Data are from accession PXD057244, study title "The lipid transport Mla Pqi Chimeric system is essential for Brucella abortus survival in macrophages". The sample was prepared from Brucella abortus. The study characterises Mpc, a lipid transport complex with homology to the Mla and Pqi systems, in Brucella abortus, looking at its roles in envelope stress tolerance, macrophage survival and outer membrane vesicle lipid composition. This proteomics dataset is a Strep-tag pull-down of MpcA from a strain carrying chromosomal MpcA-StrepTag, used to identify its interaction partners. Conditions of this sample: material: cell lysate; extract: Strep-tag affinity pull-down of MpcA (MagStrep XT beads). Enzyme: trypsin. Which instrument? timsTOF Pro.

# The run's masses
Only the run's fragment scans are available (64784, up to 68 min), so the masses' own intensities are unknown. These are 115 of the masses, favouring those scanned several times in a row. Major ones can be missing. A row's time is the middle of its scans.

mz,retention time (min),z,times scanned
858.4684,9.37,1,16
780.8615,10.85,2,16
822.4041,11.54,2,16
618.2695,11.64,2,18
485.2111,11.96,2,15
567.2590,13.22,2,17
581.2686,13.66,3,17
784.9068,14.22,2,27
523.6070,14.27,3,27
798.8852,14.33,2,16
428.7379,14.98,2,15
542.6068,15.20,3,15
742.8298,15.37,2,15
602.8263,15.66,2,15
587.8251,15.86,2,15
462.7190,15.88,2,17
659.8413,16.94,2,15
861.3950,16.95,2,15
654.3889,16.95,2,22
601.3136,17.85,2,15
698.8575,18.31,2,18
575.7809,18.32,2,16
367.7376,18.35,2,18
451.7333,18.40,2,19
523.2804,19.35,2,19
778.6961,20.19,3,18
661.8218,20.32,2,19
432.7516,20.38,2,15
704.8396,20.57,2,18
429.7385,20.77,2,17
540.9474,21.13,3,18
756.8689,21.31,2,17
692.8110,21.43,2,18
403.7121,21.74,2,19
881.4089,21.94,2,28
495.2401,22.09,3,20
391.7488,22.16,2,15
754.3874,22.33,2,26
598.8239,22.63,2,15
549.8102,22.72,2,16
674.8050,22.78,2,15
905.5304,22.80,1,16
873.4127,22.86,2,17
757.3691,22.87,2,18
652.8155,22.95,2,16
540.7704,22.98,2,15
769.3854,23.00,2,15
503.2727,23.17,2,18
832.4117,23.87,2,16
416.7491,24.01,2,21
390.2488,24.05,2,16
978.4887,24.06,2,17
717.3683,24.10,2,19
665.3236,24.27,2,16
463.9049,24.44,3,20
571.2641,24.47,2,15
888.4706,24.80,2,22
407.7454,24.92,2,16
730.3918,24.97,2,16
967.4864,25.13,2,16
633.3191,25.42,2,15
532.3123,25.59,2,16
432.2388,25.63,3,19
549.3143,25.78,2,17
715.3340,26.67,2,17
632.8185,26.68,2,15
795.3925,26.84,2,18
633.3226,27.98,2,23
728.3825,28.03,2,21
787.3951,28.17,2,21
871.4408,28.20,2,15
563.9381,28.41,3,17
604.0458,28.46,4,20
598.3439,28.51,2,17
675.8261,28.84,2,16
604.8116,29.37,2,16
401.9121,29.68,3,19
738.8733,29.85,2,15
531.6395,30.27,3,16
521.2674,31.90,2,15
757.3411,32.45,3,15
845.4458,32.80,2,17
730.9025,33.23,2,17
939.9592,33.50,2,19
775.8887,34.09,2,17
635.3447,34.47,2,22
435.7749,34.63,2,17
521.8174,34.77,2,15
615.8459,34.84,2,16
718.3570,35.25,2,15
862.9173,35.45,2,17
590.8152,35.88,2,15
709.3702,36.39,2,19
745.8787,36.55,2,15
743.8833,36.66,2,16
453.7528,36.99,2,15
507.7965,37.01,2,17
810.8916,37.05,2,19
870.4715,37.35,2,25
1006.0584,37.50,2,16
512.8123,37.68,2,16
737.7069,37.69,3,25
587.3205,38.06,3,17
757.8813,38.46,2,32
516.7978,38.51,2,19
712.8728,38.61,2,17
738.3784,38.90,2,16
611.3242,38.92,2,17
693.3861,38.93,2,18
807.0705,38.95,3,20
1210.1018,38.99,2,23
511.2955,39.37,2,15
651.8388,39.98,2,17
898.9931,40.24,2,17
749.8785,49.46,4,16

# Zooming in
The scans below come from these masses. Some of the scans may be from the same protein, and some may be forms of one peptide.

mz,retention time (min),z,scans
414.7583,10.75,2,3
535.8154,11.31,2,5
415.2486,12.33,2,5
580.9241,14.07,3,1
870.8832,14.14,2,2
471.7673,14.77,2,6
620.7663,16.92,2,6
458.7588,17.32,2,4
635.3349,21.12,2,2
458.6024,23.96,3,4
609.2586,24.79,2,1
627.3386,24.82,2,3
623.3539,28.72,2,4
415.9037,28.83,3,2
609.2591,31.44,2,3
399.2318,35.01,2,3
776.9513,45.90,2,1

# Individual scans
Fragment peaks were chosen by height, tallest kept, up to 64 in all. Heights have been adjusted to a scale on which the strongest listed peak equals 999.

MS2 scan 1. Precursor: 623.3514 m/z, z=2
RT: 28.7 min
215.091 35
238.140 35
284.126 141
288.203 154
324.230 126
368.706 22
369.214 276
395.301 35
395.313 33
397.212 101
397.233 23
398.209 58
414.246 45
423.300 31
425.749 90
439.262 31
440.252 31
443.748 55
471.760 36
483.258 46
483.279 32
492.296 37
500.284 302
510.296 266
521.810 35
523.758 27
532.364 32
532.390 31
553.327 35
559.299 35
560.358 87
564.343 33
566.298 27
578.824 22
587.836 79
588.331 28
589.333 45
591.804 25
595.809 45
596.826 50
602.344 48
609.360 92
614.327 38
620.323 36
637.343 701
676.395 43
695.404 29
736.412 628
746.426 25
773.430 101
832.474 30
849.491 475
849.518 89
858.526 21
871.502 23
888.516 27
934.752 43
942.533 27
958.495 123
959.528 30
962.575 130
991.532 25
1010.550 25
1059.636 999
Ranked matches: {"ADPIIVHPDIR": 0.99}
What each peak is:
215.091 35 = none
238.140 35 = none
284.126 141 = b3+
288.203 154 = y2+
324.230 126 = internal PII
368.706 22 = y6++
369.214 276 = a4+
395.301 35 = none
395.313 33 = none
397.212 101 = b4+
397.233 23 = none
398.209 58 = none
414.246 45 = none
423.300 31 = internal PIIV
425.749 90 = none
439.262 31 = none
440.252 31 = none
443.748 55 = none
471.760 36 = none
483.258 46 = y4-NH3+
483.279 32 = none
492.296 37 = none
500.284 302 = y4+
510.296 266 = b5+
521.810 35 = y9-NH3++
523.758 27 = none
532.364 32 = none
532.390 31 = none
553.327 35 = none
559.299 35 = none
560.358 87 = internal PIIVH
564.343 33 = none
566.298 27 = none
578.824 22 = y10-H2O++
587.836 79 = y10++
588.331 28 = none
589.333 45 = none
591.804 25 = none
595.809 45 = none
596.826 50 = none
602.344 48 = none
609.360 92 = b6+
614.327 38 = none
620.323 36 = y5-NH3+
637.343 701 = y5+
676.395 43 = none
695.404 29 = none
736.412 628 = y6+
746.426 25 = b7+
773.430 101 = none
832.474 30 = y7-NH3+
849.491 475 = y7+
849.518 89 = none
858.526 21 = none
871.502 23 = none
888.516 27 = none
934.752 43 = none
942.533 27 = none
958.495 123 = b9+
959.528 30 = none
962.575 130 = y8+
991.532 25 = none
1010.550 25 = none
1059.636 999 = y9+

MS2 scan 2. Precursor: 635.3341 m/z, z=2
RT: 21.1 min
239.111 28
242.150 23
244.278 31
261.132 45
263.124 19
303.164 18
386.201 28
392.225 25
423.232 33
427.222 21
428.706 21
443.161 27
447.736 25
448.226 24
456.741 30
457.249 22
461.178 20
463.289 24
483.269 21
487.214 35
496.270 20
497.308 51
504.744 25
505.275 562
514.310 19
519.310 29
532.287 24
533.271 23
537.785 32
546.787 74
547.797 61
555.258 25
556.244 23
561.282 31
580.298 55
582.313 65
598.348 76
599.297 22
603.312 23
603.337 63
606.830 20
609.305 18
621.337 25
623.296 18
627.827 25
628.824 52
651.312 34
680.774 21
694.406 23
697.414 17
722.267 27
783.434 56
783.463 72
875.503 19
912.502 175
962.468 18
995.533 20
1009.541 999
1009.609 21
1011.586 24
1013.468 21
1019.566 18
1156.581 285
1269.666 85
Ranked matches: {"IM(ox)PESVTHLAR": 0.90}
What each peak is:
239.111 28 = internal TH
242.150 23 = none
244.278 31 = none
261.132 45 = none
263.124 19 = none
303.164 18 = none
386.201 28 = none
392.225 25 = y7++
423.232 33 = internal THLA
427.222 21 = none
428.706 21 = none
443.161 27 = none
447.736 25 = y8-H2O++
448.226 24 = none
456.741 30 = y8++
457.249 22 = none
461.178 20 = none
463.289 24 = none
483.269 21 = none
487.214 35 = b4+
496.270 20 = y9-H2O++
497.308 51 = none
504.744 25 = none
505.275 562 = y9++
514.310 19 = none
519.310 29 = none
532.287 24 = none
533.271 23 = none
537.785 32 = none
546.787 74 = none
547.797 61 = none
555.258 25 = none
556.244 23 = b5-H2O+
561.282 31 = none
580.298 55 = none
582.313 65 = none
598.348 76 = none
599.297 22 = none
603.312 23 = none
603.337 63 = prec-CH4SO++
606.830 20 = none
609.305 18 = none
621.337 25 = none
623.296 18 = none
627.827 25 = none
628.824 52 = none
651.312 34 = none
680.774 21 = none
694.406 23 = none
697.414 17 = none
722.267 27 = none
783.434 56 = y7+
783.463 72 = none
875.503 19 = none
912.502 175 = y8+
962.468 18 = none
995.533 20 = none
1009.541 999 = y9+
1009.609 21 = none
1011.586 24 = none
1013.468 21 = none
1019.566 18 = none
1156.581 285 = y10+
1269.666 85 = none

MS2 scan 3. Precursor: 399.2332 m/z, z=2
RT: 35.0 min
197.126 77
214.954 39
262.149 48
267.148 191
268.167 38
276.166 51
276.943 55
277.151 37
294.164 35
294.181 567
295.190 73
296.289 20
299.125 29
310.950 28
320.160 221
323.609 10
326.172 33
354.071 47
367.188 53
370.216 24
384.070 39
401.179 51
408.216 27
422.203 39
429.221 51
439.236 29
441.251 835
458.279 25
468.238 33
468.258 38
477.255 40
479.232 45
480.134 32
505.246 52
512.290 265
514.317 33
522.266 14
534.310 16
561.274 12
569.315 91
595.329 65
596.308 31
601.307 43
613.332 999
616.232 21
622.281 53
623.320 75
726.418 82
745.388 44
Ranked matches: {"AITAFFK": 0.99}
What each peak is:
197.126 77 = none
214.954 39 = none
262.149 48 = none
267.148 191 = none
268.167 38 = b3-H2O+
276.166 51 = none
276.943 55 = none
277.151 37 = y2-NH3+
294.164 35 = none
294.181 567 = y2+
295.190 73 = none
296.289 20 = none
299.125 29 = none
310.950 28 = none
320.160 221 = internal TAF
323.609 10 = none
326.172 33 = none
354.071 47 = none
367.188 53 = none
370.216 24 = none
384.070 39 = none
401.179 51 = none
408.216 27 = none
422.203 39 = none
429.221 51 = none
439.236 29 = none
441.251 835 = y3+
458.279 25 = none
468.238 33 = none
468.258 38 = none
477.255 40 = none
479.232 45 = none
480.134 32 = none
505.246 52 = none
512.290 265 = y4+
514.317 33 = none
522.266 14 = none
534.310 16 = none
561.274 12 = none
569.315 91 = none
595.329 65 = y5-H2O+
596.308 31 = y5-NH3+
601.307 43 = none
613.332 999 = y5+
616.232 21 = none
622.281 53 = none
623.320 75 = none
726.418 82 = y6+
745.388 44 = none

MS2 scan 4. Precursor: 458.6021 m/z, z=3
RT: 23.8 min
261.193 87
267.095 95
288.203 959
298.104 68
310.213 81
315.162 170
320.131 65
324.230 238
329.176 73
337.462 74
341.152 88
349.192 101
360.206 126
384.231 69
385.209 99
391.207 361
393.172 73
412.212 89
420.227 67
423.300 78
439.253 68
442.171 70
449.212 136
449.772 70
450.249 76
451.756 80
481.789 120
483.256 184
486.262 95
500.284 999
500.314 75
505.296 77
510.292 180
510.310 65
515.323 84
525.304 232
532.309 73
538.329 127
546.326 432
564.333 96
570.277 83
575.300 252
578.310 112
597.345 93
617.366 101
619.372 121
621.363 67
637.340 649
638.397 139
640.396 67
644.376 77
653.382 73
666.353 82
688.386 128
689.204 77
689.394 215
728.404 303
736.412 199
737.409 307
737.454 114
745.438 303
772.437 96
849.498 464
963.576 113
Compared with scan 1, the neutral mass is about 128.10 Da heavier. Shared peaks include scan 1's y2+, y4+, y5+, y6+ and y7+. Shifted by that mass: scan 1's b3+ to 412.212 (b4+ here), b4+ to 525.304 (b5+ here), b5+ to 638.397 (b6+ here), b6+ to 737.454 (b7+ here).
Ranked matches: {"KADPIIVHPDIR": 0.99}
What each peak is:
261.193 87 = none
267.095 95 = none
288.203 959 = y2+
298.104 68 = none
310.213 81 = none
315.162 170 = b3+
320.131 65 = none
324.230 238 = internal PII
329.176 73 = none
337.462 74 = none
341.152 88 = none
349.192 101 = none
360.206 126 = none
384.231 69 = none
385.209 99 = none
391.207 361 = none
393.172 73 = none
412.212 89 = b4+
420.227 67 = none
423.300 78 = none
439.253 68 = internal DPII
442.171 70 = none
449.212 136 = internal VHPD
449.772 70 = none
450.249 76 = none
451.756 80 = none
481.789 120 = y8++
483.256 184 = y4-NH3+
486.262 95 = none
500.284 999 = y4+
500.314 75 = none
505.296 77 = none
510.292 180 = none
510.310 65 = none
515.323 84 = none
525.304 232 = b5+
532.309 73 = none
538.329 127 = none
546.326 432 = none
564.333 96 = none
570.277 83 = none
575.300 252 = none
578.310 112 = none
597.345 93 = none
617.366 101 = none
619.372 121 = none
621.363 67 = b6-NH3+
637.340 649 = y5+
638.397 139 = b6+
640.396 67 = none
644.376 77 = none
653.382 73 = none
666.353 82 = none
688.386 128 = none
689.204 77 = none
689.394 215 = none
728.404 303 = none
736.412 199 = y6+
737.409 307 = none
737.454 114 = b7+
745.438 303 = none
772.437 96 = none
849.498 464 = y7+
963.576 113 = none

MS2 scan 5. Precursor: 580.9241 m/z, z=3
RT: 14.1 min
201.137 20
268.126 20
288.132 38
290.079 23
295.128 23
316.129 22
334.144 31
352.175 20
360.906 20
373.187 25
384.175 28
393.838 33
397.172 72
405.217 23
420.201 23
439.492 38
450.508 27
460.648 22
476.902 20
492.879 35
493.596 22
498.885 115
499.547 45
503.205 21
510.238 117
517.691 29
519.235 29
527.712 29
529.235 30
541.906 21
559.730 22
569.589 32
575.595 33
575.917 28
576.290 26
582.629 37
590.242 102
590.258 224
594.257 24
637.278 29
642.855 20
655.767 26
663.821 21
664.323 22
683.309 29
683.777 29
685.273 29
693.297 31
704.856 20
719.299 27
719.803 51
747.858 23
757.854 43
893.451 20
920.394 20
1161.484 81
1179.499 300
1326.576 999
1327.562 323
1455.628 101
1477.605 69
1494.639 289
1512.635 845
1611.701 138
Ranked matches: {"EVGEFC(cam)ETNRENEK": 0.99}
What each peak is:
201.137 20 = none
268.126 20 = b3-H2O+
288.132 38 = none
290.079 23 = internal C(cam)E
295.128 23 = none
316.129 22 = none
334.144 31 = none
352.175 20 = none
360.906 20 = none
373.187 25 = none
384.175 28 = none
393.838 33 = none
397.172 72 = b4-H2O+
405.217 23 = none
420.201 23 = none
439.492 38 = none
450.508 27 = none
460.648 22 = none
476.902 20 = none
492.879 35 = none
493.596 22 = none
498.885 115 = none
499.547 45 = none
503.205 21 = none
510.238 117 = y8++
517.691 29 = none
519.235 29 = y4+
527.712 29 = none
529.235 30 = internal RENE
541.906 21 = none
559.730 22 = none
569.589 32 = none
575.595 33 = none
575.917 28 = none
576.290 26 = none
582.629 37 = none
590.242 102 = none
590.258 224 = y9++
594.257 24 = none
637.278 29 = none
642.855 20 = none
655.767 26 = none
663.821 21 = none
664.323 22 = none
683.309 29 = none
683.777 29 = none
685.273 29 = none
693.297 31 = none
704.856 20 = none
719.299 27 = y11-H2O++
719.803 51 = y11-NH3++
747.858 23 = none
757.854 43 = none
893.451 20 = none
920.394 20 = none
1161.484 81 = y9-H2O+
1179.499 300 = y9+
1326.576 999 = y10+
1327.562 323 = none
1455.628 101 = y11+
1477.605 69 = none
1494.639 289 = y12-H2O+
1512.635 845 = y12+
1611.701 138 = y13+

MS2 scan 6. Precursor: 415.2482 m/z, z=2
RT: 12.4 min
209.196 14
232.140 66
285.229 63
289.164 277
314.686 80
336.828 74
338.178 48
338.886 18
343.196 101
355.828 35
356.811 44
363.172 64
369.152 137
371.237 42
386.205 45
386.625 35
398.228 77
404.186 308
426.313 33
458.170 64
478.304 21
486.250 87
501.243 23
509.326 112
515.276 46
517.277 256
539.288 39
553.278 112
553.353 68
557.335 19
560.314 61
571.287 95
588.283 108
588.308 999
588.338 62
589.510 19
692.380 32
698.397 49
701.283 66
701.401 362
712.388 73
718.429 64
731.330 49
Ranked matches: {"KLALN(deam)GGR": 0.99}
What each peak is:
209.196 14 = none
232.140 66 = y2+
285.229 63 = a3+
289.164 277 = y3+
314.686 80 = none
336.828 74 = none
338.178 48 = none
338.886 18 = none
343.196 101 = none
355.828 35 = none
356.811 44 = none
363.172 64 = none
369.152 137 = none
371.237 42 = none
386.205 45 = none
386.625 35 = none
398.228 77 = none
404.186 308 = y4+
426.313 33 = b4+
458.170 64 = none
478.304 21 = none
486.250 87 = none
501.243 23 = none
509.326 112 = none
515.276 46 = none
517.277 256 = y5+
539.288 39 = none
553.278 112 = none
553.353 68 = none
557.335 19 = none
560.314 61 = none
571.287 95 = y6-NH3+
588.283 108 = none
588.308 999 = y6+
588.338 62 = none
589.510 19 = none
692.380 32 = none
698.397 49 = none
701.283 66 = none
701.401 362 = y7+
712.388 73 = none
718.429 64 = none
731.330 49 = none

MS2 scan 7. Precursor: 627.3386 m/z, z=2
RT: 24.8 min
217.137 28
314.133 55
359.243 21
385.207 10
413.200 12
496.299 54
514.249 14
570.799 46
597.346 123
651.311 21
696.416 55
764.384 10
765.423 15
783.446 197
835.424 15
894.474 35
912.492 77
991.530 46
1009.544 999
Relative to scan 2, the neutral mass is about 15.99 Da lighter. Shared peaks include that scan's y7+, y8+ and y9+.
Ranked matches: {"IMPESVTHLAR": 0.99}
What each peak is:
217.137 28 = a2+
314.133 55 = internal PES
359.243 21 = y3+
385.207 10 = none
413.200 12 = none
496.299 54 = y4+
514.249 14 = internal PESVT
570.799 46 = y10++
597.346 123 = y5+
651.311 21 = internal PESVTH
696.416 55 = y6+
764.384 10 = none
765.423 15 = none
783.446 197 = y7+
835.424 15 = none
894.474 35 = y8-H2O+
912.492 77 = y8+
991.530 46 = y9-H2O+
1009.544 999 = y9+

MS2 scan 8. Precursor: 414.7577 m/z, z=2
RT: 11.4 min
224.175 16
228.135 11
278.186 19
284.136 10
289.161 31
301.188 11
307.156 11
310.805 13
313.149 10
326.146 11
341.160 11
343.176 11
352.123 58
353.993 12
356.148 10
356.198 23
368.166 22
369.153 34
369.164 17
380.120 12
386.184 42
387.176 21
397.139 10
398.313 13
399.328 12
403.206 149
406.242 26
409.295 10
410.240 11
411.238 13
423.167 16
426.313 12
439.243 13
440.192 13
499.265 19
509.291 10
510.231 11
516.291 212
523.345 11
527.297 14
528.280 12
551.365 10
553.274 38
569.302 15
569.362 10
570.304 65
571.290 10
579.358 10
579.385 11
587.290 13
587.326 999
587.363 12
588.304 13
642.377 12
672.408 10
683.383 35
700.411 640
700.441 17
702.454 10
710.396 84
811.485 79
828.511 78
Compared with scan 6, the neutral mass is about 0.98 Da lighter. The peaks in common include scan 6's b4+ and y3+. Moved by the same mass: scan 6's y4+ to 403.206, y5+ to 516.291, y6+ to 587.326, y7+ to 700.411.
Ranked matches: {"KLALNGGR": 0.99}
What each peak is:
224.175 16 = b2-H2O+
228.135 11 = internal LN
278.186 19 = none
284.136 10 = none
289.161 31 = y3+
301.188 11 = none
307.156 11 = none
310.805 13 = none
313.149 10 = none
326.146 11 = none
341.160 11 = none
343.176 11 = none
352.123 58 = none
353.993 12 = none
356.148 10 = none
356.198 23 = none
368.166 22 = none
369.153 34 = none
369.164 17 = none
380.120 12 = none
386.184 42 = y4-NH3+
387.176 21 = none
397.139 10 = none
398.313 13 = a4+
399.328 12 = none
403.206 149 = y4+
406.242 26 = prec-NH3++
409.295 10 = none
410.240 11 = none
411.238 13 = none
423.167 16 = none
426.313 12 = b4+
439.243 13 = none
440.192 13 = none
499.265 19 = y5-NH3+
509.291 10 = none
510.231 11 = none
516.291 212 = y5+
523.345 11 = none
527.297 14 = none
528.280 12 = none
551.365 10 = none
553.274 38 = none
569.302 15 = none
569.362 10 = none
570.304 65 = y6-NH3+
571.290 10 = none
579.358 10 = b6-H2O+
579.385 11 = none
587.290 13 = none
587.326 999 = y6+
587.363 12 = none
588.304 13 = none
642.377 12 = none
672.408 10 = none
683.383 35 = y7-NH3+
700.411 640 = y7+
700.441 17 = none
702.454 10 = none
710.396 84 = none
811.485 79 = none
828.511 78 = prec+

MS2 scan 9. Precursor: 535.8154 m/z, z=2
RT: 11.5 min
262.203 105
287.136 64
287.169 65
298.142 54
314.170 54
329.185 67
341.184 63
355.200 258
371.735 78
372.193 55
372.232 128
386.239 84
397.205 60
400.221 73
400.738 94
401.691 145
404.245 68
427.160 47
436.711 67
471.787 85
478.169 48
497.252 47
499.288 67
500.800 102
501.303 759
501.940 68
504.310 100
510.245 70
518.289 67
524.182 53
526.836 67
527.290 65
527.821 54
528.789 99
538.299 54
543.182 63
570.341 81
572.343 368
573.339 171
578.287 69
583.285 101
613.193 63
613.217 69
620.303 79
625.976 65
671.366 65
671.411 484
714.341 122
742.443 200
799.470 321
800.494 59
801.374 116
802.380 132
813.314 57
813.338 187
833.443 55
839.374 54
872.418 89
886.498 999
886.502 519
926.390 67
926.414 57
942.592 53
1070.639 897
Ranked matches: {"ALSGAVAPEKK": 0.99}
What each peak is:
262.203 105 = none
287.136 64 = none
287.169 65 = none
298.142 54 = internal APE
314.170 54 = none
329.185 67 = b4+
341.184 63 = none
355.200 258 = internal PEK
371.735 78 = none
372.193 55 = none
372.232 128 = none
386.239 84 = y3-H2O+
397.205 60 = none
400.221 73 = b5+
400.738 94 = none
401.691 145 = none
404.245 68 = y3+
427.160 47 = none
436.711 67 = none
471.787 85 = none
478.169 48 = none
497.252 47 = none
499.288 67 = b6+
500.800 102 = none
501.303 759 = y4+
501.940 68 = none
504.310 100 = none
510.245 70 = none
518.289 67 = none
524.182 53 = none
526.836 67 = none
527.290 65 = prec-NH3++
527.821 54 = none
528.789 99 = none
538.299 54 = none
543.182 63 = none
570.341 81 = none
572.343 368 = y5+
573.339 171 = none
578.287 69 = none
583.285 101 = none
613.193 63 = none
613.217 69 = none
620.303 79 = none
625.976 65 = none
671.366 65 = none
671.411 484 = y6+
714.341 122 = none
742.443 200 = y7+
799.470 321 = y8+
800.494 59 = none
801.374 116 = none
802.380 132 = none
813.314 57 = none
813.338 187 = none
833.443 55 = none
839.374 54 = none
872.418 89 = none
886.498 999 = y9+
886.502 519 = none
926.390 67 = none
926.414 57 = none
942.592 53 = none
1070.639 897 = none
Looks chimeric with: SLASHSDDLK/2 at m/z 536.77, with b6+ 583.285, y6+ 714.341, y7+ 801.374, b8+ 813.338, y8+ 872.418

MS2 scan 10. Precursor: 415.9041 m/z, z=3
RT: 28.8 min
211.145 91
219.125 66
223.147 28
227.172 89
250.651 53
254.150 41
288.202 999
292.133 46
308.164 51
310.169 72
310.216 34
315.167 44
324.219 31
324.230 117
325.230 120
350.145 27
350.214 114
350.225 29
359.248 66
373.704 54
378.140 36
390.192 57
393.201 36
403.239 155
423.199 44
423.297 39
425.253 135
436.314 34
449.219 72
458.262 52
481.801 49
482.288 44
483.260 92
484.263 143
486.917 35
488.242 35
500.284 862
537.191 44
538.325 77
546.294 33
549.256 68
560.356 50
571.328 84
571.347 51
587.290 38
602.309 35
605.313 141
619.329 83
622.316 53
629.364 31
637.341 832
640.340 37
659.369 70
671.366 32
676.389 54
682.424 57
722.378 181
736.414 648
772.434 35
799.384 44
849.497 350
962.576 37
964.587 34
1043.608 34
Same neutral mass as scan 1, at another charge and at about the same time. Recurring here: scan 1's y2+, y4+, y5+, y6+, y7+ and y8+.
Ranked matches: {"ADPIIVHPDIR": 0.99}
What each peak is:
211.145 91 = internal PI
219.125 66 = none
223.147 28 = none
227.172 89 = none
250.651 53 = none
254.150 41 = none
288.202 999 = y2+
292.133 46 = none
308.164 51 = none
310.169 72 = y5-H2O++
310.216 34 = none
315.167 44 = none
324.219 31 = none
324.230 117 = internal PII
325.230 120 = none
350.145 27 = internal HPD
350.214 114 = none
350.225 29 = none
359.248 66 = none
373.704 54 = none
378.140 36 = none
390.192 57 = none
393.201 36 = none
403.239 155 = none
423.199 44 = none
423.297 39 = internal PIIV
425.253 135 = y7++
436.314 34 = none
449.219 72 = internal VHPD
458.262 52 = none
481.801 49 = y8++
482.288 44 = none
483.260 92 = y4-NH3+
484.263 143 = none
486.917 35 = none
488.242 35 = none
500.284 862 = y4+
537.191 44 = none
538.325 77 = none
546.294 33 = none
549.256 68 = none
560.356 50 = internal PIIVH
571.328 84 = none
571.347 51 = none
587.290 38 = none
602.309 35 = none
605.313 141 = none
619.329 83 = y5-H2O+
622.316 53 = none
629.364 31 = none
637.341 832 = y5+
640.340 37 = none
659.369 70 = none
671.366 32 = none
676.389 54 = none
682.424 57 = none
722.378 181 = none
736.414 648 = y6+
772.434 35 = none
799.384 44 = none
849.497 350 = y7+
962.576 37 = y8+
964.587 34 = none
1043.608 34 = none

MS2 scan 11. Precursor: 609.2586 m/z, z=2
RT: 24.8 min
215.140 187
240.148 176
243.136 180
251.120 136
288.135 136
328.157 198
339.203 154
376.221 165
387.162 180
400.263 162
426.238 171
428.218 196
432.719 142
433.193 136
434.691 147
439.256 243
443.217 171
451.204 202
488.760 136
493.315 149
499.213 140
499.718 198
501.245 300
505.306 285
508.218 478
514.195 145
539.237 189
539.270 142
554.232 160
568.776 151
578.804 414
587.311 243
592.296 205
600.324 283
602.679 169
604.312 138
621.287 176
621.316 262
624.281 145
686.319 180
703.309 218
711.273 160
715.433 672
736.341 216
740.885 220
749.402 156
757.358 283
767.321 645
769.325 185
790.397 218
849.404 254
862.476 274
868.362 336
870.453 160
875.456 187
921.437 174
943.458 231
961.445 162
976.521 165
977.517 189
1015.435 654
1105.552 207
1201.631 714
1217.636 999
Ranked matches: {"AMFTMM(ox)NEAR": 0.70, "AMFTM(ox)MNEAR": 0.20}
What each peak is (top candidate):
215.140 187 = none
240.148 176 = none
243.136 180 = none
251.120 136 = none
288.135 136 = none
328.157 198 = none
339.203 154 = none
376.221 165 = none
387.162 180 = none
400.263 162 = none
426.238 171 = none
428.218 196 = none
432.719 142 = none
433.193 136 = b4-H2O+
434.691 147 = y7++
439.256 243 = none
443.217 171 = none
451.204 202 = b4+
488.760 136 = none
493.315 149 = none
499.213 140 = y8-H2O++
499.718 198 = none
501.245 300 = none
505.306 285 = none
508.218 478 = y8++
514.195 145 = none
539.237 189 = none
539.270 142 = none
554.232 160 = none
568.776 151 = none
578.804 414 = none
587.311 243 = none
592.296 205 = none
600.324 283 = none
602.679 169 = none
604.312 138 = none
621.287 176 = none
621.316 262 = none
624.281 145 = none
686.319 180 = none
703.309 218 = none
711.273 160 = b6-H2O+
715.433 672 = none
736.341 216 = none
740.885 220 = none
749.402 156 = none
757.358 283 = none
767.321 645 = y6+
769.325 185 = none
790.397 218 = none
849.404 254 = none
862.476 274 = none
868.362 336 = y7+
870.453 160 = none
875.456 187 = none
921.437 174 = none
943.458 231 = none
961.445 162 = none
976.521 165 = none
977.517 189 = none
1015.435 654 = y8+
1105.552 207 = none
1201.631 714 = none
1217.636 999 = none

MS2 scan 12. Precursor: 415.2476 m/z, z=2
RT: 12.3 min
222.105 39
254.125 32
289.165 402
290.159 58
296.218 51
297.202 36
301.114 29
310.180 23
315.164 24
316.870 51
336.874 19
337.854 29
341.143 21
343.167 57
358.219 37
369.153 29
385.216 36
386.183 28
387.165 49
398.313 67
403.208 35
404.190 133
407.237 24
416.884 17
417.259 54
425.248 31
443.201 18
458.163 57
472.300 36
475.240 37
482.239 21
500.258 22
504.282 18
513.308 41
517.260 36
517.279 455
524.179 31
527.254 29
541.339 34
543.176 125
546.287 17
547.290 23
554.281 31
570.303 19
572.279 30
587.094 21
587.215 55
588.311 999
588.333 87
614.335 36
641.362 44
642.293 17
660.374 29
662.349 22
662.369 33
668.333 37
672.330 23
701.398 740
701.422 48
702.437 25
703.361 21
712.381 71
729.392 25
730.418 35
The same precursor as scan 6 and at about the same time. The peaks in common include that scan's y3+, y4+, y5+, y6+ and y7+.
Ranked matches: {"KLALN(deam)GGR": 0.99}
What each peak is:
222.105 39 = none
254.125 32 = none
289.165 402 = y3+
290.159 58 = none
296.218 51 = none
297.202 36 = none
301.114 29 = none
310.180 23 = none
315.164 24 = none
316.870 51 = none
336.874 19 = none
337.854 29 = none
341.143 21 = none
343.167 57 = none
358.219 37 = none
369.153 29 = none
385.216 36 = none
386.183 28 = y4-H2O+
387.165 49 = y4-NH3+
398.313 67 = none
403.208 35 = none
404.190 133 = y4+
407.237 24 = none
416.884 17 = none
417.259 54 = none
425.248 31 = none
443.201 18 = none
458.163 57 = none
472.300 36 = none
475.240 37 = none
482.239 21 = none
500.258 22 = y5-NH3+
504.282 18 = none
513.308 41 = none
517.260 36 = none
517.279 455 = y5+
524.179 31 = none
527.254 29 = none
541.339 34 = b5+
543.176 125 = none
546.287 17 = none
547.290 23 = none
554.281 31 = none
570.303 19 = none
572.279 30 = none
587.094 21 = none
587.215 55 = none
588.311 999 = y6+
588.333 87 = none
614.335 36 = none
641.362 44 = none
642.293 17 = none
660.374 29 = none
662.349 22 = none
662.369 33 = none
668.333 37 = none
672.330 23 = none
701.398 740 = y7+
701.422 48 = none
702.437 25 = none
703.361 21 = none
712.381 71 = none
729.392 25 = none
730.418 35 = none

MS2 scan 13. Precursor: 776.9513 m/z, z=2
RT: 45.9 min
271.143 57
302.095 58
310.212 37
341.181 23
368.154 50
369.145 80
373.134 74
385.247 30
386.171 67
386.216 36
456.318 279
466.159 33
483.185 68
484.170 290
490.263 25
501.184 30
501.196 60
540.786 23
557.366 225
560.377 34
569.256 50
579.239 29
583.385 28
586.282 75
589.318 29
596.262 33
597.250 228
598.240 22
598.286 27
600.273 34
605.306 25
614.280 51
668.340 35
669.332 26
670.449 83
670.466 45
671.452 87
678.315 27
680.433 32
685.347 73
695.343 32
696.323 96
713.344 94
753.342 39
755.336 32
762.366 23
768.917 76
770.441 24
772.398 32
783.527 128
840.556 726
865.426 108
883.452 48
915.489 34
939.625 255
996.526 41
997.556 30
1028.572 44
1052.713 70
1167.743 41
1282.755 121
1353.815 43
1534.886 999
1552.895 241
Ranked matches: {"QAADDLVGLLTPVLK": 0.99}
What each peak is:
271.143 57 = b3+
302.095 58 = none
310.212 37 = internal PVL
341.181 23 = none
368.154 50 = b4-H2O+
369.145 80 = b4-NH3+
373.134 74 = internal AADD
385.247 30 = internal GLLT
386.171 67 = b4+
386.216 36 = none
456.318 279 = y4+
466.159 33 = none
483.185 68 = b5-H2O+
484.170 290 = b5-NH3+
490.263 25 = none
501.184 30 = none
501.196 60 = b5+
540.786 23 = none
557.366 225 = y5+
560.377 34 = none
569.256 50 = none
579.239 29 = none
583.385 28 = none
586.282 75 = a6+
589.318 29 = none
596.262 33 = b6-H2O+
597.250 228 = b6-NH3+
598.240 22 = none
598.286 27 = none
600.273 34 = none
605.306 25 = none
614.280 51 = b6+
668.340 35 = none
669.332 26 = none
670.449 83 = y6+
670.466 45 = none
671.452 87 = none
678.315 27 = none
680.433 32 = none
685.347 73 = none
695.343 32 = b7-H2O+
696.323 96 = b7-NH3+
713.344 94 = b7+
753.342 39 = b8-NH3+
755.336 32 = none
762.366 23 = none
768.917 76 = none
770.441 24 = none
772.398 32 = none
783.527 128 = y7+
840.556 726 = y8+
865.426 108 = b9-H2O+
883.452 48 = b9+
915.489 34 = none
939.625 255 = y9+
996.526 41 = b10+
997.556 30 = none
1028.572 44 = none
1052.713 70 = y10+
1167.743 41 = y11+
1282.755 121 = y12+
1353.815 43 = y13+
1534.886 999 = none
1552.895 241 = prec+

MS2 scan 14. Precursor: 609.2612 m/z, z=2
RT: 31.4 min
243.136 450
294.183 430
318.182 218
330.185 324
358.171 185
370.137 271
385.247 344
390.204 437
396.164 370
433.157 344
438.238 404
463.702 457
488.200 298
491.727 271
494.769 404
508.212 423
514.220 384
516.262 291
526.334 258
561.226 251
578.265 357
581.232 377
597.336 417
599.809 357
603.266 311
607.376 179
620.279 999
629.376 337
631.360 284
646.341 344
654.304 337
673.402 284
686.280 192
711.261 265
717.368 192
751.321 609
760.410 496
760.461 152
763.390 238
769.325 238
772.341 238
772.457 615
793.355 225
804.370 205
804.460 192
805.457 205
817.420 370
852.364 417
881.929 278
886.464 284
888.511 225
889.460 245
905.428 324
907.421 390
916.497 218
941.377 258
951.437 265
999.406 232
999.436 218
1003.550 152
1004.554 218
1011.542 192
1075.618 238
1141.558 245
Ranked matches: {"AM(ox)FTMMNEAR": 0.90}
What each peak is:
243.136 450 = none
294.183 430 = none
318.182 218 = none
330.185 324 = none
358.171 185 = y3-NH3+
370.137 271 = none
385.247 344 = none
390.204 437 = none
396.164 370 = none
433.157 344 = none
438.238 404 = none
463.702 457 = none
488.200 298 = none
491.727 271 = none
494.769 404 = none
508.212 423 = none
514.220 384 = none
516.262 291 = none
526.334 258 = none
561.226 251 = none
578.265 357 = none
581.232 377 = none
597.336 417 = none
599.809 357 = none
603.266 311 = y5-NH3+
607.376 179 = none
620.279 999 = y5+
629.376 337 = none
631.360 284 = none
646.341 344 = none
654.304 337 = none
673.402 284 = none
686.280 192 = none
711.261 265 = b6-H2O+
717.368 192 = none
751.321 609 = y6+
760.410 496 = none
760.461 152 = none
763.390 238 = none
769.325 238 = none
772.341 238 = none
772.457 615 = none
793.355 225 = none
804.370 205 = none
804.460 192 = none
805.457 205 = none
817.420 370 = none
852.364 417 = y7+
881.929 278 = none
886.464 284 = none
888.511 225 = none
889.460 245 = none
905.428 324 = none
907.421 390 = none
916.497 218 = none
941.377 258 = none
951.437 265 = none
999.406 232 = none
999.436 218 = y8+
1003.550 152 = none
1004.554 218 = none
1011.542 192 = none
1075.618 238 = none
1141.558 245 = none

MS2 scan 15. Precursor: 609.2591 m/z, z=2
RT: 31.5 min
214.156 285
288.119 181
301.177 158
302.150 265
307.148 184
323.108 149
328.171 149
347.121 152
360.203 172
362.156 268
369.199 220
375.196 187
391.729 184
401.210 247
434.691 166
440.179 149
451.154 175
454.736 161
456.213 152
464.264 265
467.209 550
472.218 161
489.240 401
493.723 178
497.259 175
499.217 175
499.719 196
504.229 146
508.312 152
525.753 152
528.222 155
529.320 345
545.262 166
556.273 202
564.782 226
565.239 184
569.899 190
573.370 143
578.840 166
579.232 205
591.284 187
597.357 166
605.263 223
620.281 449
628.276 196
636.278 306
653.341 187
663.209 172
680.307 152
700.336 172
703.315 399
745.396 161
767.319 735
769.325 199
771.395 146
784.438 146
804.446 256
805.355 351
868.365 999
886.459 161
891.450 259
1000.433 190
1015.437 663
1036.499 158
Ranked matches: {"AMFTM(ox)MNEAR": 0.85, "AMFTMM(ox)NEAR": 0.15}
What each peak is (top candidate):
214.156 285 = none
288.119 181 = none
301.177 158 = none
302.150 265 = none
307.148 184 = none
323.108 149 = none
328.171 149 = none
347.121 152 = none
360.203 172 = none
362.156 268 = none
369.199 220 = none
375.196 187 = y3+
391.729 184 = none
401.210 247 = none
434.691 166 = y7++
440.179 149 = none
451.154 175 = none
454.736 161 = none
456.213 152 = none
464.264 265 = none
467.209 550 = none
472.218 161 = y4-NH3+
489.240 401 = y4+
493.723 178 = none
497.259 175 = none
499.217 175 = y8-H2O++
499.719 196 = y8-H2O++ 13C
504.229 146 = none
508.312 152 = none
525.753 152 = none
528.222 155 = none
529.320 345 = none
545.262 166 = none
556.273 202 = none
564.782 226 = none
565.239 184 = none
569.899 190 = none
573.370 143 = none
578.840 166 = none
579.232 205 = none
591.284 187 = none
597.357 166 = none
605.263 223 = none
620.281 449 = y5+
628.276 196 = none
636.278 306 = none
653.341 187 = none
663.209 172 = none
680.307 152 = none
700.336 172 = none
703.315 399 = y6-CH4SO+
745.396 161 = none
767.319 735 = y6+
769.325 199 = none
771.395 146 = none
784.438 146 = none
804.446 256 = none
805.355 351 = none
868.365 999 = y7+
886.459 161 = none
891.450 259 = none
1000.433 190 = none
1015.437 663 = y8+
1036.499 158 = none

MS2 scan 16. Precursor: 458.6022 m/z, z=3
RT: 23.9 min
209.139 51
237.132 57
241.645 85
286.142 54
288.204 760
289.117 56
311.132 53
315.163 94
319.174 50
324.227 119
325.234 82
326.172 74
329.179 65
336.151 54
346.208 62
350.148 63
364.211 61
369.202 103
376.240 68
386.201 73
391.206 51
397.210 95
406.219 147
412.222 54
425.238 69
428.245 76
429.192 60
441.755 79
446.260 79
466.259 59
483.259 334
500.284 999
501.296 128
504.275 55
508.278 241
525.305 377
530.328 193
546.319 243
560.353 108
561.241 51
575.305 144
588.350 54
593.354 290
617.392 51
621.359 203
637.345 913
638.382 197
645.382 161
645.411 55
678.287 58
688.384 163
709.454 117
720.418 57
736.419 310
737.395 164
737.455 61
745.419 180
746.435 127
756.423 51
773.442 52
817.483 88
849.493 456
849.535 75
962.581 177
Same precursor as scan 4 and at about the same time. The peaks in common include scan 4's b5+, b6+, b7+, y2+, y4+, y5+, y6+ and y7+.
Ranked matches: {"KADPIIVHPDIR": 0.99}
What each peak is:
209.139 51 = none
237.132 57 = none
241.645 85 = none
286.142 54 = none
288.204 760 = y2+
289.117 56 = none
311.132 53 = none
315.163 94 = b3+
319.174 50 = y5++
324.227 119 = internal PII
325.234 82 = none
326.172 74 = internal DPI
329.179 65 = none
336.151 54 = none
346.208 62 = none
350.148 63 = internal HPD
364.211 61 = none
369.202 103 = none
376.240 68 = none
386.201 73 = y3-NH3+
391.206 51 = none
397.210 95 = internal ADPI
406.219 147 = none
412.222 54 = b4+
425.238 69 = none
428.245 76 = none
429.192 60 = none
441.755 79 = none
446.260 79 = none
466.259 59 = none
483.259 334 = y4-NH3+
500.284 999 = y4+
501.296 128 = none
504.275 55 = none
508.278 241 = b5-NH3+
525.305 377 = b5+
530.328 193 = y9++
546.319 243 = none
560.353 108 = none
561.241 51 = none
575.305 144 = none
588.350 54 = none
593.354 290 = none
617.392 51 = none
621.359 203 = b6-NH3+
637.345 913 = y5+
638.382 197 = b6+
645.382 161 = none
645.411 55 = none
678.287 58 = none
688.384 163 = none
709.454 117 = none
720.418 57 = b7-NH3+
736.419 310 = y6+
737.395 164 = none
737.455 61 = b7+
745.419 180 = none
746.435 127 = none
756.423 51 = none
773.442 52 = none
817.483 88 = none
849.493 456 = y7+
849.535 75 = none
962.581 177 = y8+

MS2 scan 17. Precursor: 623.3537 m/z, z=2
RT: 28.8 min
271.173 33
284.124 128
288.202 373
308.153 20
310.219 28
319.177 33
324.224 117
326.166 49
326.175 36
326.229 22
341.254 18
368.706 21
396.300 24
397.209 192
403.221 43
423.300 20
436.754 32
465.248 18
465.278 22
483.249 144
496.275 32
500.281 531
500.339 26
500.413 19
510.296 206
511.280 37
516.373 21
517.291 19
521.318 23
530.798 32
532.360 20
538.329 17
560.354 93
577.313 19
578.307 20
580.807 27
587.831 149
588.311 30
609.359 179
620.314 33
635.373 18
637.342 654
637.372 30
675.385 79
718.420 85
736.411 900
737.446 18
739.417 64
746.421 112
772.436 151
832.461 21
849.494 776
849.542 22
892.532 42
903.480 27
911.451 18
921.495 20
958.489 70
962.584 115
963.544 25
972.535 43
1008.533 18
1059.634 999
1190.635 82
Same neutral mass as scan 10, at another charge and at about the same time. Recurring here: scan 10's y2+, y4+, y5+, y6+, y7+ and y8+.
Ranked matches: {"ADPIIVHPDIR": 0.99}
What each peak is:
271.173 33 = y2-NH3+
284.124 128 = b3+
288.202 373 = y2+
308.153 20 = none
310.219 28 = none
319.177 33 = y5++
324.224 117 = none
326.166 49 = none
326.175 36 = none
326.229 22 = none
341.254 18 = none
368.706 21 = y6++
396.300 24 = none
397.209 192 = b4+
403.221 43 = none
423.300 20 = none
436.754 32 = none
465.248 18 = none
465.278 22 = none
483.249 144 = y4-NH3+
496.275 32 = none
500.281 531 = y4+
500.339 26 = none
500.413 19 = none
510.296 206 = b5+
511.280 37 = none
516.373 21 = none
517.291 19 = none
521.318 23 = y9-H2O++
530.798 32 = none
532.360 20 = none
538.329 17 = none
560.354 93 = internal PIIVH
577.313 19 = none
578.307 20 = none
580.807 27 = none
587.831 149 = y10++
588.311 30 = none
609.359 179 = b6+
620.314 33 = y5-NH3+
635.373 18 = none
637.342 654 = y5+
637.372 30 = none
675.385 79 = none
718.420 85 = a7+
736.411 900 = y6+
737.446 18 = none
739.417 64 = none
746.421 112 = b7+
772.436 151 = none
832.461 21 = y7-NH3+
849.494 776 = y7+
849.542 22 = none
892.532 42 = none
903.480 27 = none
911.451 18 = none
921.495 20 = none
958.489 70 = b9+
962.584 115 = y8+
963.544 25 = none
972.535 43 = none
1008.533 18 = none
1059.634 999 = y9+
1190.635 82 = none

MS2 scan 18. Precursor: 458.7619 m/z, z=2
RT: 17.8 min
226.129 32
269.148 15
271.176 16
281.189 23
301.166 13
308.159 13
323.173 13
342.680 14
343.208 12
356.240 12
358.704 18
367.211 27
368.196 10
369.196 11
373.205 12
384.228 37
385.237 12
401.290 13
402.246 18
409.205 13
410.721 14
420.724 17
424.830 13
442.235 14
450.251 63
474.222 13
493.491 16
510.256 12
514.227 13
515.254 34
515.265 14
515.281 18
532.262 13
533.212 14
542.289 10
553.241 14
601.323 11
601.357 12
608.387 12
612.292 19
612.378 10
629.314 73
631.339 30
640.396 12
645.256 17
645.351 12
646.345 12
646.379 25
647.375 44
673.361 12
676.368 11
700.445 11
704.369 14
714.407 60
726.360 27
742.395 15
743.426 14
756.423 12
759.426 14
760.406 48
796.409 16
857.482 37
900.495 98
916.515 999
Ranked matches: {"RNLMNIR": 0.99}
What each peak is:
226.129 32 = none
269.148 15 = none
271.176 16 = y2-NH3+
281.189 23 = none
301.166 13 = none
308.159 13 = none
323.173 13 = none
342.680 14 = none
343.208 12 = none
356.240 12 = a3+
358.704 18 = none
367.211 27 = b3-NH3+
368.196 10 = none
369.196 11 = none
373.205 12 = none
384.228 37 = b3+
385.237 12 = none
401.290 13 = none
402.246 18 = y3+
409.205 13 = none
410.721 14 = none
420.724 17 = none
424.830 13 = none
442.235 14 = none
450.251 63 = prec-NH3++
474.222 13 = none
493.491 16 = none
510.256 12 = none
514.227 13 = none
515.254 34 = none
515.265 14 = none
515.281 18 = b4+
532.262 13 = none
533.212 14 = none
542.289 10 = none
553.241 14 = none
601.323 11 = a5+
601.357 12 = none
608.387 12 = none
612.292 19 = b5-NH3+
612.378 10 = none
629.314 73 = b5+
631.339 30 = none
640.396 12 = none
645.256 17 = none
645.351 12 = none
646.345 12 = none
646.379 25 = y5+
647.375 44 = none
673.361 12 = none
676.368 11 = none
700.445 11 = none
704.369 14 = none
714.407 60 = a6+
726.360 27 = none
742.395 15 = b6+
743.426 14 = none
756.423 12 = none
759.426 14 = none
760.406 48 = y6+
796.409 16 = none
857.482 37 = none
900.495 98 = none
916.515 999 = none

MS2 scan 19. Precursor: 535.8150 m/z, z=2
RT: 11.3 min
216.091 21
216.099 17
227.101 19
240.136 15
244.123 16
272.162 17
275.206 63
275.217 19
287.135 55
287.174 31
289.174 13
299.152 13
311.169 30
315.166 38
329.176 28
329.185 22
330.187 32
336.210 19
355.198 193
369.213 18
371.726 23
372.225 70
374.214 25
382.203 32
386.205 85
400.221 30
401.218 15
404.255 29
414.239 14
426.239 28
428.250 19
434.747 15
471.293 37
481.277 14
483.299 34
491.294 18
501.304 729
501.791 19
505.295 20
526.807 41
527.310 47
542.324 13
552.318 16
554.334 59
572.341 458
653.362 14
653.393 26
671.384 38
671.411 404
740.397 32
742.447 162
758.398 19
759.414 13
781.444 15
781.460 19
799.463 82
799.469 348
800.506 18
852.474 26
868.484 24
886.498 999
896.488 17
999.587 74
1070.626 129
Same precursor as scan 9 and at about the same time. The peaks in common include scan 9's b5+, y3+, y4+, y5+, y6+, y7+, y8+ and y9+.
Ranked matches: {"ALSGAVAPEKK": 0.99}
What each peak is:
216.091 21 = none
216.099 17 = internal SGA
227.101 19 = none
240.136 15 = none
244.123 16 = none
272.162 17 = b3+
275.206 63 = y2+
275.217 19 = none
287.135 55 = none
287.174 31 = none
289.174 13 = none
299.152 13 = none
311.169 30 = b4-H2O+
315.166 38 = internal SGAV
329.176 28 = none
329.185 22 = b4+
330.187 32 = none
336.210 19 = y6++
355.198 193 = internal PEK
369.213 18 = none
371.726 23 = y7++
372.225 70 = a5+
374.214 25 = none
382.203 32 = b5-H2O+
386.205 85 = none
400.221 30 = b5+
401.218 15 = none
404.255 29 = y3+
414.239 14 = none
426.239 28 = internal APEK
428.250 19 = none
434.747 15 = y9-H2O++
471.293 37 = none
481.277 14 = b6-H2O+
483.299 34 = y4-H2O+
491.294 18 = y10-H2O++
501.304 729 = y4+
501.791 19 = none
505.295 20 = none
526.807 41 = prec-H2O++
527.310 47 = prec-NH3++
542.324 13 = none
552.318 16 = b7-H2O+
554.334 59 = y5-H2O+
572.341 458 = y5+
653.362 14 = none
653.393 26 = y6-H2O+
671.384 38 = none
671.411 404 = y6+
740.397 32 = none
742.447 162 = y7+
758.398 19 = none
759.414 13 = none
781.444 15 = none
781.460 19 = y8-H2O+
799.463 82 = none
799.469 348 = y8+
800.506 18 = none
852.474 26 = none
868.484 24 = y9-H2O+
886.498 999 = y9+
896.488 17 = none
999.587 74 = y10+
1070.626 129 = prec+

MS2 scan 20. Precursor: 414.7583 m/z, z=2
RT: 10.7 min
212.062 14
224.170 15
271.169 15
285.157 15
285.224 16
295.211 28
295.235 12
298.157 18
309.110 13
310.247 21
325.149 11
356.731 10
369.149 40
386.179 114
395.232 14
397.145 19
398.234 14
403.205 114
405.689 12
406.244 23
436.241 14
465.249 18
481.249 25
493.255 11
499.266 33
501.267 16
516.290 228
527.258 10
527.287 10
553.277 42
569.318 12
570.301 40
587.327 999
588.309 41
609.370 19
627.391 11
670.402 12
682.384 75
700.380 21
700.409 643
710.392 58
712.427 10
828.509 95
The same precursor as scan 8. Recurring here: that scan's y4+, y5+, y6+ and y7+.
Ranked matches: {"KLALNGGR": 0.99}
What each peak is:
212.062 14 = none
224.170 15 = none
271.169 15 = none
285.157 15 = internal LNG
285.224 16 = a3+
295.211 28 = b3-H2O+
295.235 12 = none
298.157 18 = none
309.110 13 = none
310.247 21 = none
325.149 11 = none
356.731 10 = none
369.149 40 = none
386.179 114 = y4-NH3+
395.232 14 = none
397.145 19 = none
398.234 14 = none
403.205 114 = y4+
405.689 12 = none
406.244 23 = prec-NH3++
436.241 14 = none
465.249 18 = none
481.249 25 = none
493.255 11 = none
499.266 33 = y5-NH3+
501.267 16 = none
516.290 228 = y5+
527.258 10 = none
527.287 10 = none
553.277 42 = none
569.318 12 = none
570.301 40 = y6-NH3+
587.327 999 = y6+
588.309 41 = none
609.370 19 = none
627.391 11 = none
670.402 12 = none
682.384 75 = none
700.380 21 = none
700.409 643 = y7+
710.392 58 = none
712.427 10 = none
828.509 95 = prec+

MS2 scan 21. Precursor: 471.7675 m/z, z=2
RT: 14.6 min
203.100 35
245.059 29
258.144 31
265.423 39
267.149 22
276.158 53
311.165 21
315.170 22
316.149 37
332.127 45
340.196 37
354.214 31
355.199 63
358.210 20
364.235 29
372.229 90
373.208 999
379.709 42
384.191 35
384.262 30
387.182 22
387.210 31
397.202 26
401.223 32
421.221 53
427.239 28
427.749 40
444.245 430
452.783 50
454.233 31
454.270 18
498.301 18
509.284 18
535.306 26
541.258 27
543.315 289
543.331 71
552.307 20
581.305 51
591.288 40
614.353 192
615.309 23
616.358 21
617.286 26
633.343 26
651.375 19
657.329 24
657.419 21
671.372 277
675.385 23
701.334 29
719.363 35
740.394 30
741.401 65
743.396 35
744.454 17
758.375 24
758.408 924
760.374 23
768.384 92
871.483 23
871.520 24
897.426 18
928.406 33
Against scan 19, this peptide measures about 128.10 Da lighter. Shifted by that mass: that scan's y3+ to 276.158 (y2+ here), y4+ to 373.208 (y3+ here), y5+ to 444.245 (y4+ here), y6+ to 543.315 (y5+ here), y7+ to 614.353 (y6+ here).
Ranked matches: {"ALSGAVAPEK": 0.99}
What each peak is:
203.100 35 = none
245.059 29 = none
258.144 31 = y2-H2O+
265.423 39 = none
267.149 22 = none
276.158 53 = y2+
311.165 21 = none
315.170 22 = none
316.149 37 = none
332.127 45 = none
340.196 37 = none
354.214 31 = none
355.199 63 = y3-H2O+
358.210 20 = none
364.235 29 = none
372.229 90 = none
373.208 999 = y3+
379.709 42 = y8++
384.191 35 = none
384.262 30 = none
387.182 22 = none
387.210 31 = none
397.202 26 = none
401.223 32 = none
421.221 53 = none
427.239 28 = y9-H2O++
427.749 40 = none
444.245 430 = y4+
452.783 50 = none
454.233 31 = none
454.270 18 = none
498.301 18 = none
509.284 18 = none
535.306 26 = none
541.258 27 = none
543.315 289 = y5+
543.331 71 = none
552.307 20 = b7-H2O+
581.305 51 = none
591.288 40 = none
614.353 192 = y6+
615.309 23 = none
616.358 21 = none
617.286 26 = none
633.343 26 = none
651.375 19 = none
657.329 24 = none
657.419 21 = none
671.372 277 = y7+
675.385 23 = none
701.334 29 = none
719.363 35 = none
740.394 30 = y8-H2O+
741.401 65 = none
743.396 35 = none
744.454 17 = none
758.375 24 = none
758.408 924 = y8+
760.374 23 = none
768.384 92 = none
871.483 23 = y9+
871.520 24 = none
897.426 18 = none
928.406 33 = none

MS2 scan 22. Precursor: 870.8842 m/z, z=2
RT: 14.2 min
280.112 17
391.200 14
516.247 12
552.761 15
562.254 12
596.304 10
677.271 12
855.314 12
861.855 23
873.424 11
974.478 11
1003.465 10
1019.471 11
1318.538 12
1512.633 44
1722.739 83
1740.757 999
Ranked matches: {"EVGEFC(cam)ETNRENEK": 0.60, "none of these": 0.40}
What each peak is:
280.112 17 = none
391.200 14 = none
516.247 12 = none
552.761 15 = none
562.254 12 = b5+
596.304 10 = none
677.271 12 = none
855.314 12 = none
861.855 23 = none
873.424 11 = none
974.478 11 = none
1003.465 10 = none
1019.471 11 = y8+
1318.538 12 = none
1512.633 44 = y12+
1722.739 83 = none
1740.757 999 = prec+

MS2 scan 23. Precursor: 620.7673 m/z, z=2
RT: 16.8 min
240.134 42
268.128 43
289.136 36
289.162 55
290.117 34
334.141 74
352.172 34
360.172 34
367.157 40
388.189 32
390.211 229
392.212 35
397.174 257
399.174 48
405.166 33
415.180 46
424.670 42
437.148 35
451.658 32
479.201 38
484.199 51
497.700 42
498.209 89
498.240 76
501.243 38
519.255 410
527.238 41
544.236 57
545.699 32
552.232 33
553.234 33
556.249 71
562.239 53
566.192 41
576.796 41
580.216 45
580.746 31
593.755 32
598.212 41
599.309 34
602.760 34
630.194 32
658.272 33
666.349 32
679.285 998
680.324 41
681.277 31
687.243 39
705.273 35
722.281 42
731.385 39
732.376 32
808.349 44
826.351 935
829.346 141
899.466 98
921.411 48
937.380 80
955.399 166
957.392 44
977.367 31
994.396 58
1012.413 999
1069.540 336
Compared with scan 5, the neutral mass is about 500.23 Da lighter. Shifted by that mass: that scan's y10+ to 826.351 (y6+ here), y11+ to 955.399 (y7+ here), y12+ to 1012.413 (y8+ here).
Ranked matches: {"EVGEFC(cam)ETNR": 0.99}
What each peak is:
240.134 42 = none
268.128 43 = b3-H2O+
289.136 36 = none
289.162 55 = y2+
290.117 34 = none
334.141 74 = internal GEF
352.172 34 = none
360.172 34 = none
367.157 40 = none
388.189 32 = none
390.211 229 = y3+
392.212 35 = none
397.174 257 = b4-H2O+
399.174 48 = none
405.166 33 = y6-NH3++
415.180 46 = b4+
424.670 42 = none
437.148 35 = internal EFC(cam)
451.658 32 = none
479.201 38 = none
484.199 51 = none
497.700 42 = y8-H2O++
498.209 89 = none
498.240 76 = none
501.243 38 = y4-H2O+
519.255 410 = y4+
527.238 41 = none
544.236 57 = b5-H2O+
545.699 32 = none
552.232 33 = none
553.234 33 = none
556.249 71 = y9++
562.239 53 = none
566.192 41 = internal EFC(cam)E
576.796 41 = none
580.216 45 = none
580.746 31 = none
593.755 32 = none
598.212 41 = none
599.309 34 = none
602.760 34 = none
630.194 32 = none
658.272 33 = none
666.349 32 = none
679.285 998 = y5+
680.324 41 = none
681.277 31 = none
687.243 39 = none
705.273 35 = none
722.281 42 = b6+
731.385 39 = none
732.376 32 = none
808.349 44 = y6-H2O+
826.351 935 = y6+
829.346 141 = none
899.466 98 = none
921.411 48 = none
937.380 80 = y7-H2O+
955.399 166 = y7+
957.392 44 = none
977.367 31 = none
994.396 58 = y8-H2O+
1012.413 999 = y8+
1069.540 336 = none

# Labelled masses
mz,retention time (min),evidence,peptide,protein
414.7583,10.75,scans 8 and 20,KLALNGGR,3-methylmercaptopropionyl-CoA dehydrogenase (Q578S3)
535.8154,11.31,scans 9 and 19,ALSGAVAPEKK,3-methylmercaptopropionyl-CoA dehydrogenase (Q578S3)
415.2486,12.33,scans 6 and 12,KLALN(deam)GGR,3-methylmercaptopropionyl-CoA dehydrogenase (Q578S3)
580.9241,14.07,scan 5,EVGEFC(cam)ETNRENEK,3-methylmercaptopropionyl-CoA dehydrogenase (Q578S3)
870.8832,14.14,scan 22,EVGEFC(cam)ETNRENEK (uncertain),"3-methylmercaptopropionyl-CoA dehydrogenase (Q578S3), if the peptide is right"
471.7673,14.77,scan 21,ALSGAVAPEK,3-methylmercaptopropionyl-CoA dehydrogenase (Q578S3)
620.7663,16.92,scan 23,EVGEFC(cam)ETNR,3-methylmercaptopropionyl-CoA dehydrogenase (Q578S3)
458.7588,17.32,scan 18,RNLMNIR,3-methylmercaptopropionyl-CoA dehydrogenase (Q578S3)
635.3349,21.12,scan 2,IM(ox)PESVTHLAR,3-methylmercaptopropionyl-CoA dehydrogenase (Q578S3)
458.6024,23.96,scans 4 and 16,KADPIIVHPDIR,3-methylmercaptopropionyl-CoA dehydrogenase (Q578S3)
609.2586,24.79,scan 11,AMFTMM(ox)NEAR (site uncertain),3-methylmercaptopropionyl-CoA dehydrogenase (Q578S3)
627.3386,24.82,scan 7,IMPESVTHLAR,3-methylmercaptopropionyl-CoA dehydrogenase (Q578S3)
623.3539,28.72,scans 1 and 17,ADPIIVHPDIR,3-methylmercaptopropionyl-CoA dehydrogenase (Q578S3)
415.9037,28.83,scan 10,ADPIIVHPDIR,3-methylmercaptopropionyl-CoA dehydrogenase (Q578S3)
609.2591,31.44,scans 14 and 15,AM(ox)FTMMNEAR,3-methylmercaptopropionyl-CoA dehydrogenase (Q578S3)
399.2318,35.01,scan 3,AITAFFK,3-methylmercaptopropionyl-CoA dehydrogenase (Q578S3)
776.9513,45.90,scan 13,QAADDLVGLLTPVLK,3-methylmercaptopropionyl-CoA dehydrogenase (Q578S3)

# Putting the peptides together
- Scans 1, 2, 3, 4, 5, 6, 7, 8, 9, 10, 11, 12, 13, 14, 15, 16, 17, 18, 19, 20, 21 and 23: 12 peptides of 3-methylmercaptopropionyl-CoA dehydrogenase (BruAb2_0437, Q578S3). These scans cover residues 287-296, 326-354, 384-398, 455-483 and 571-581 of its 597 residues. Scan 22 may belong here too.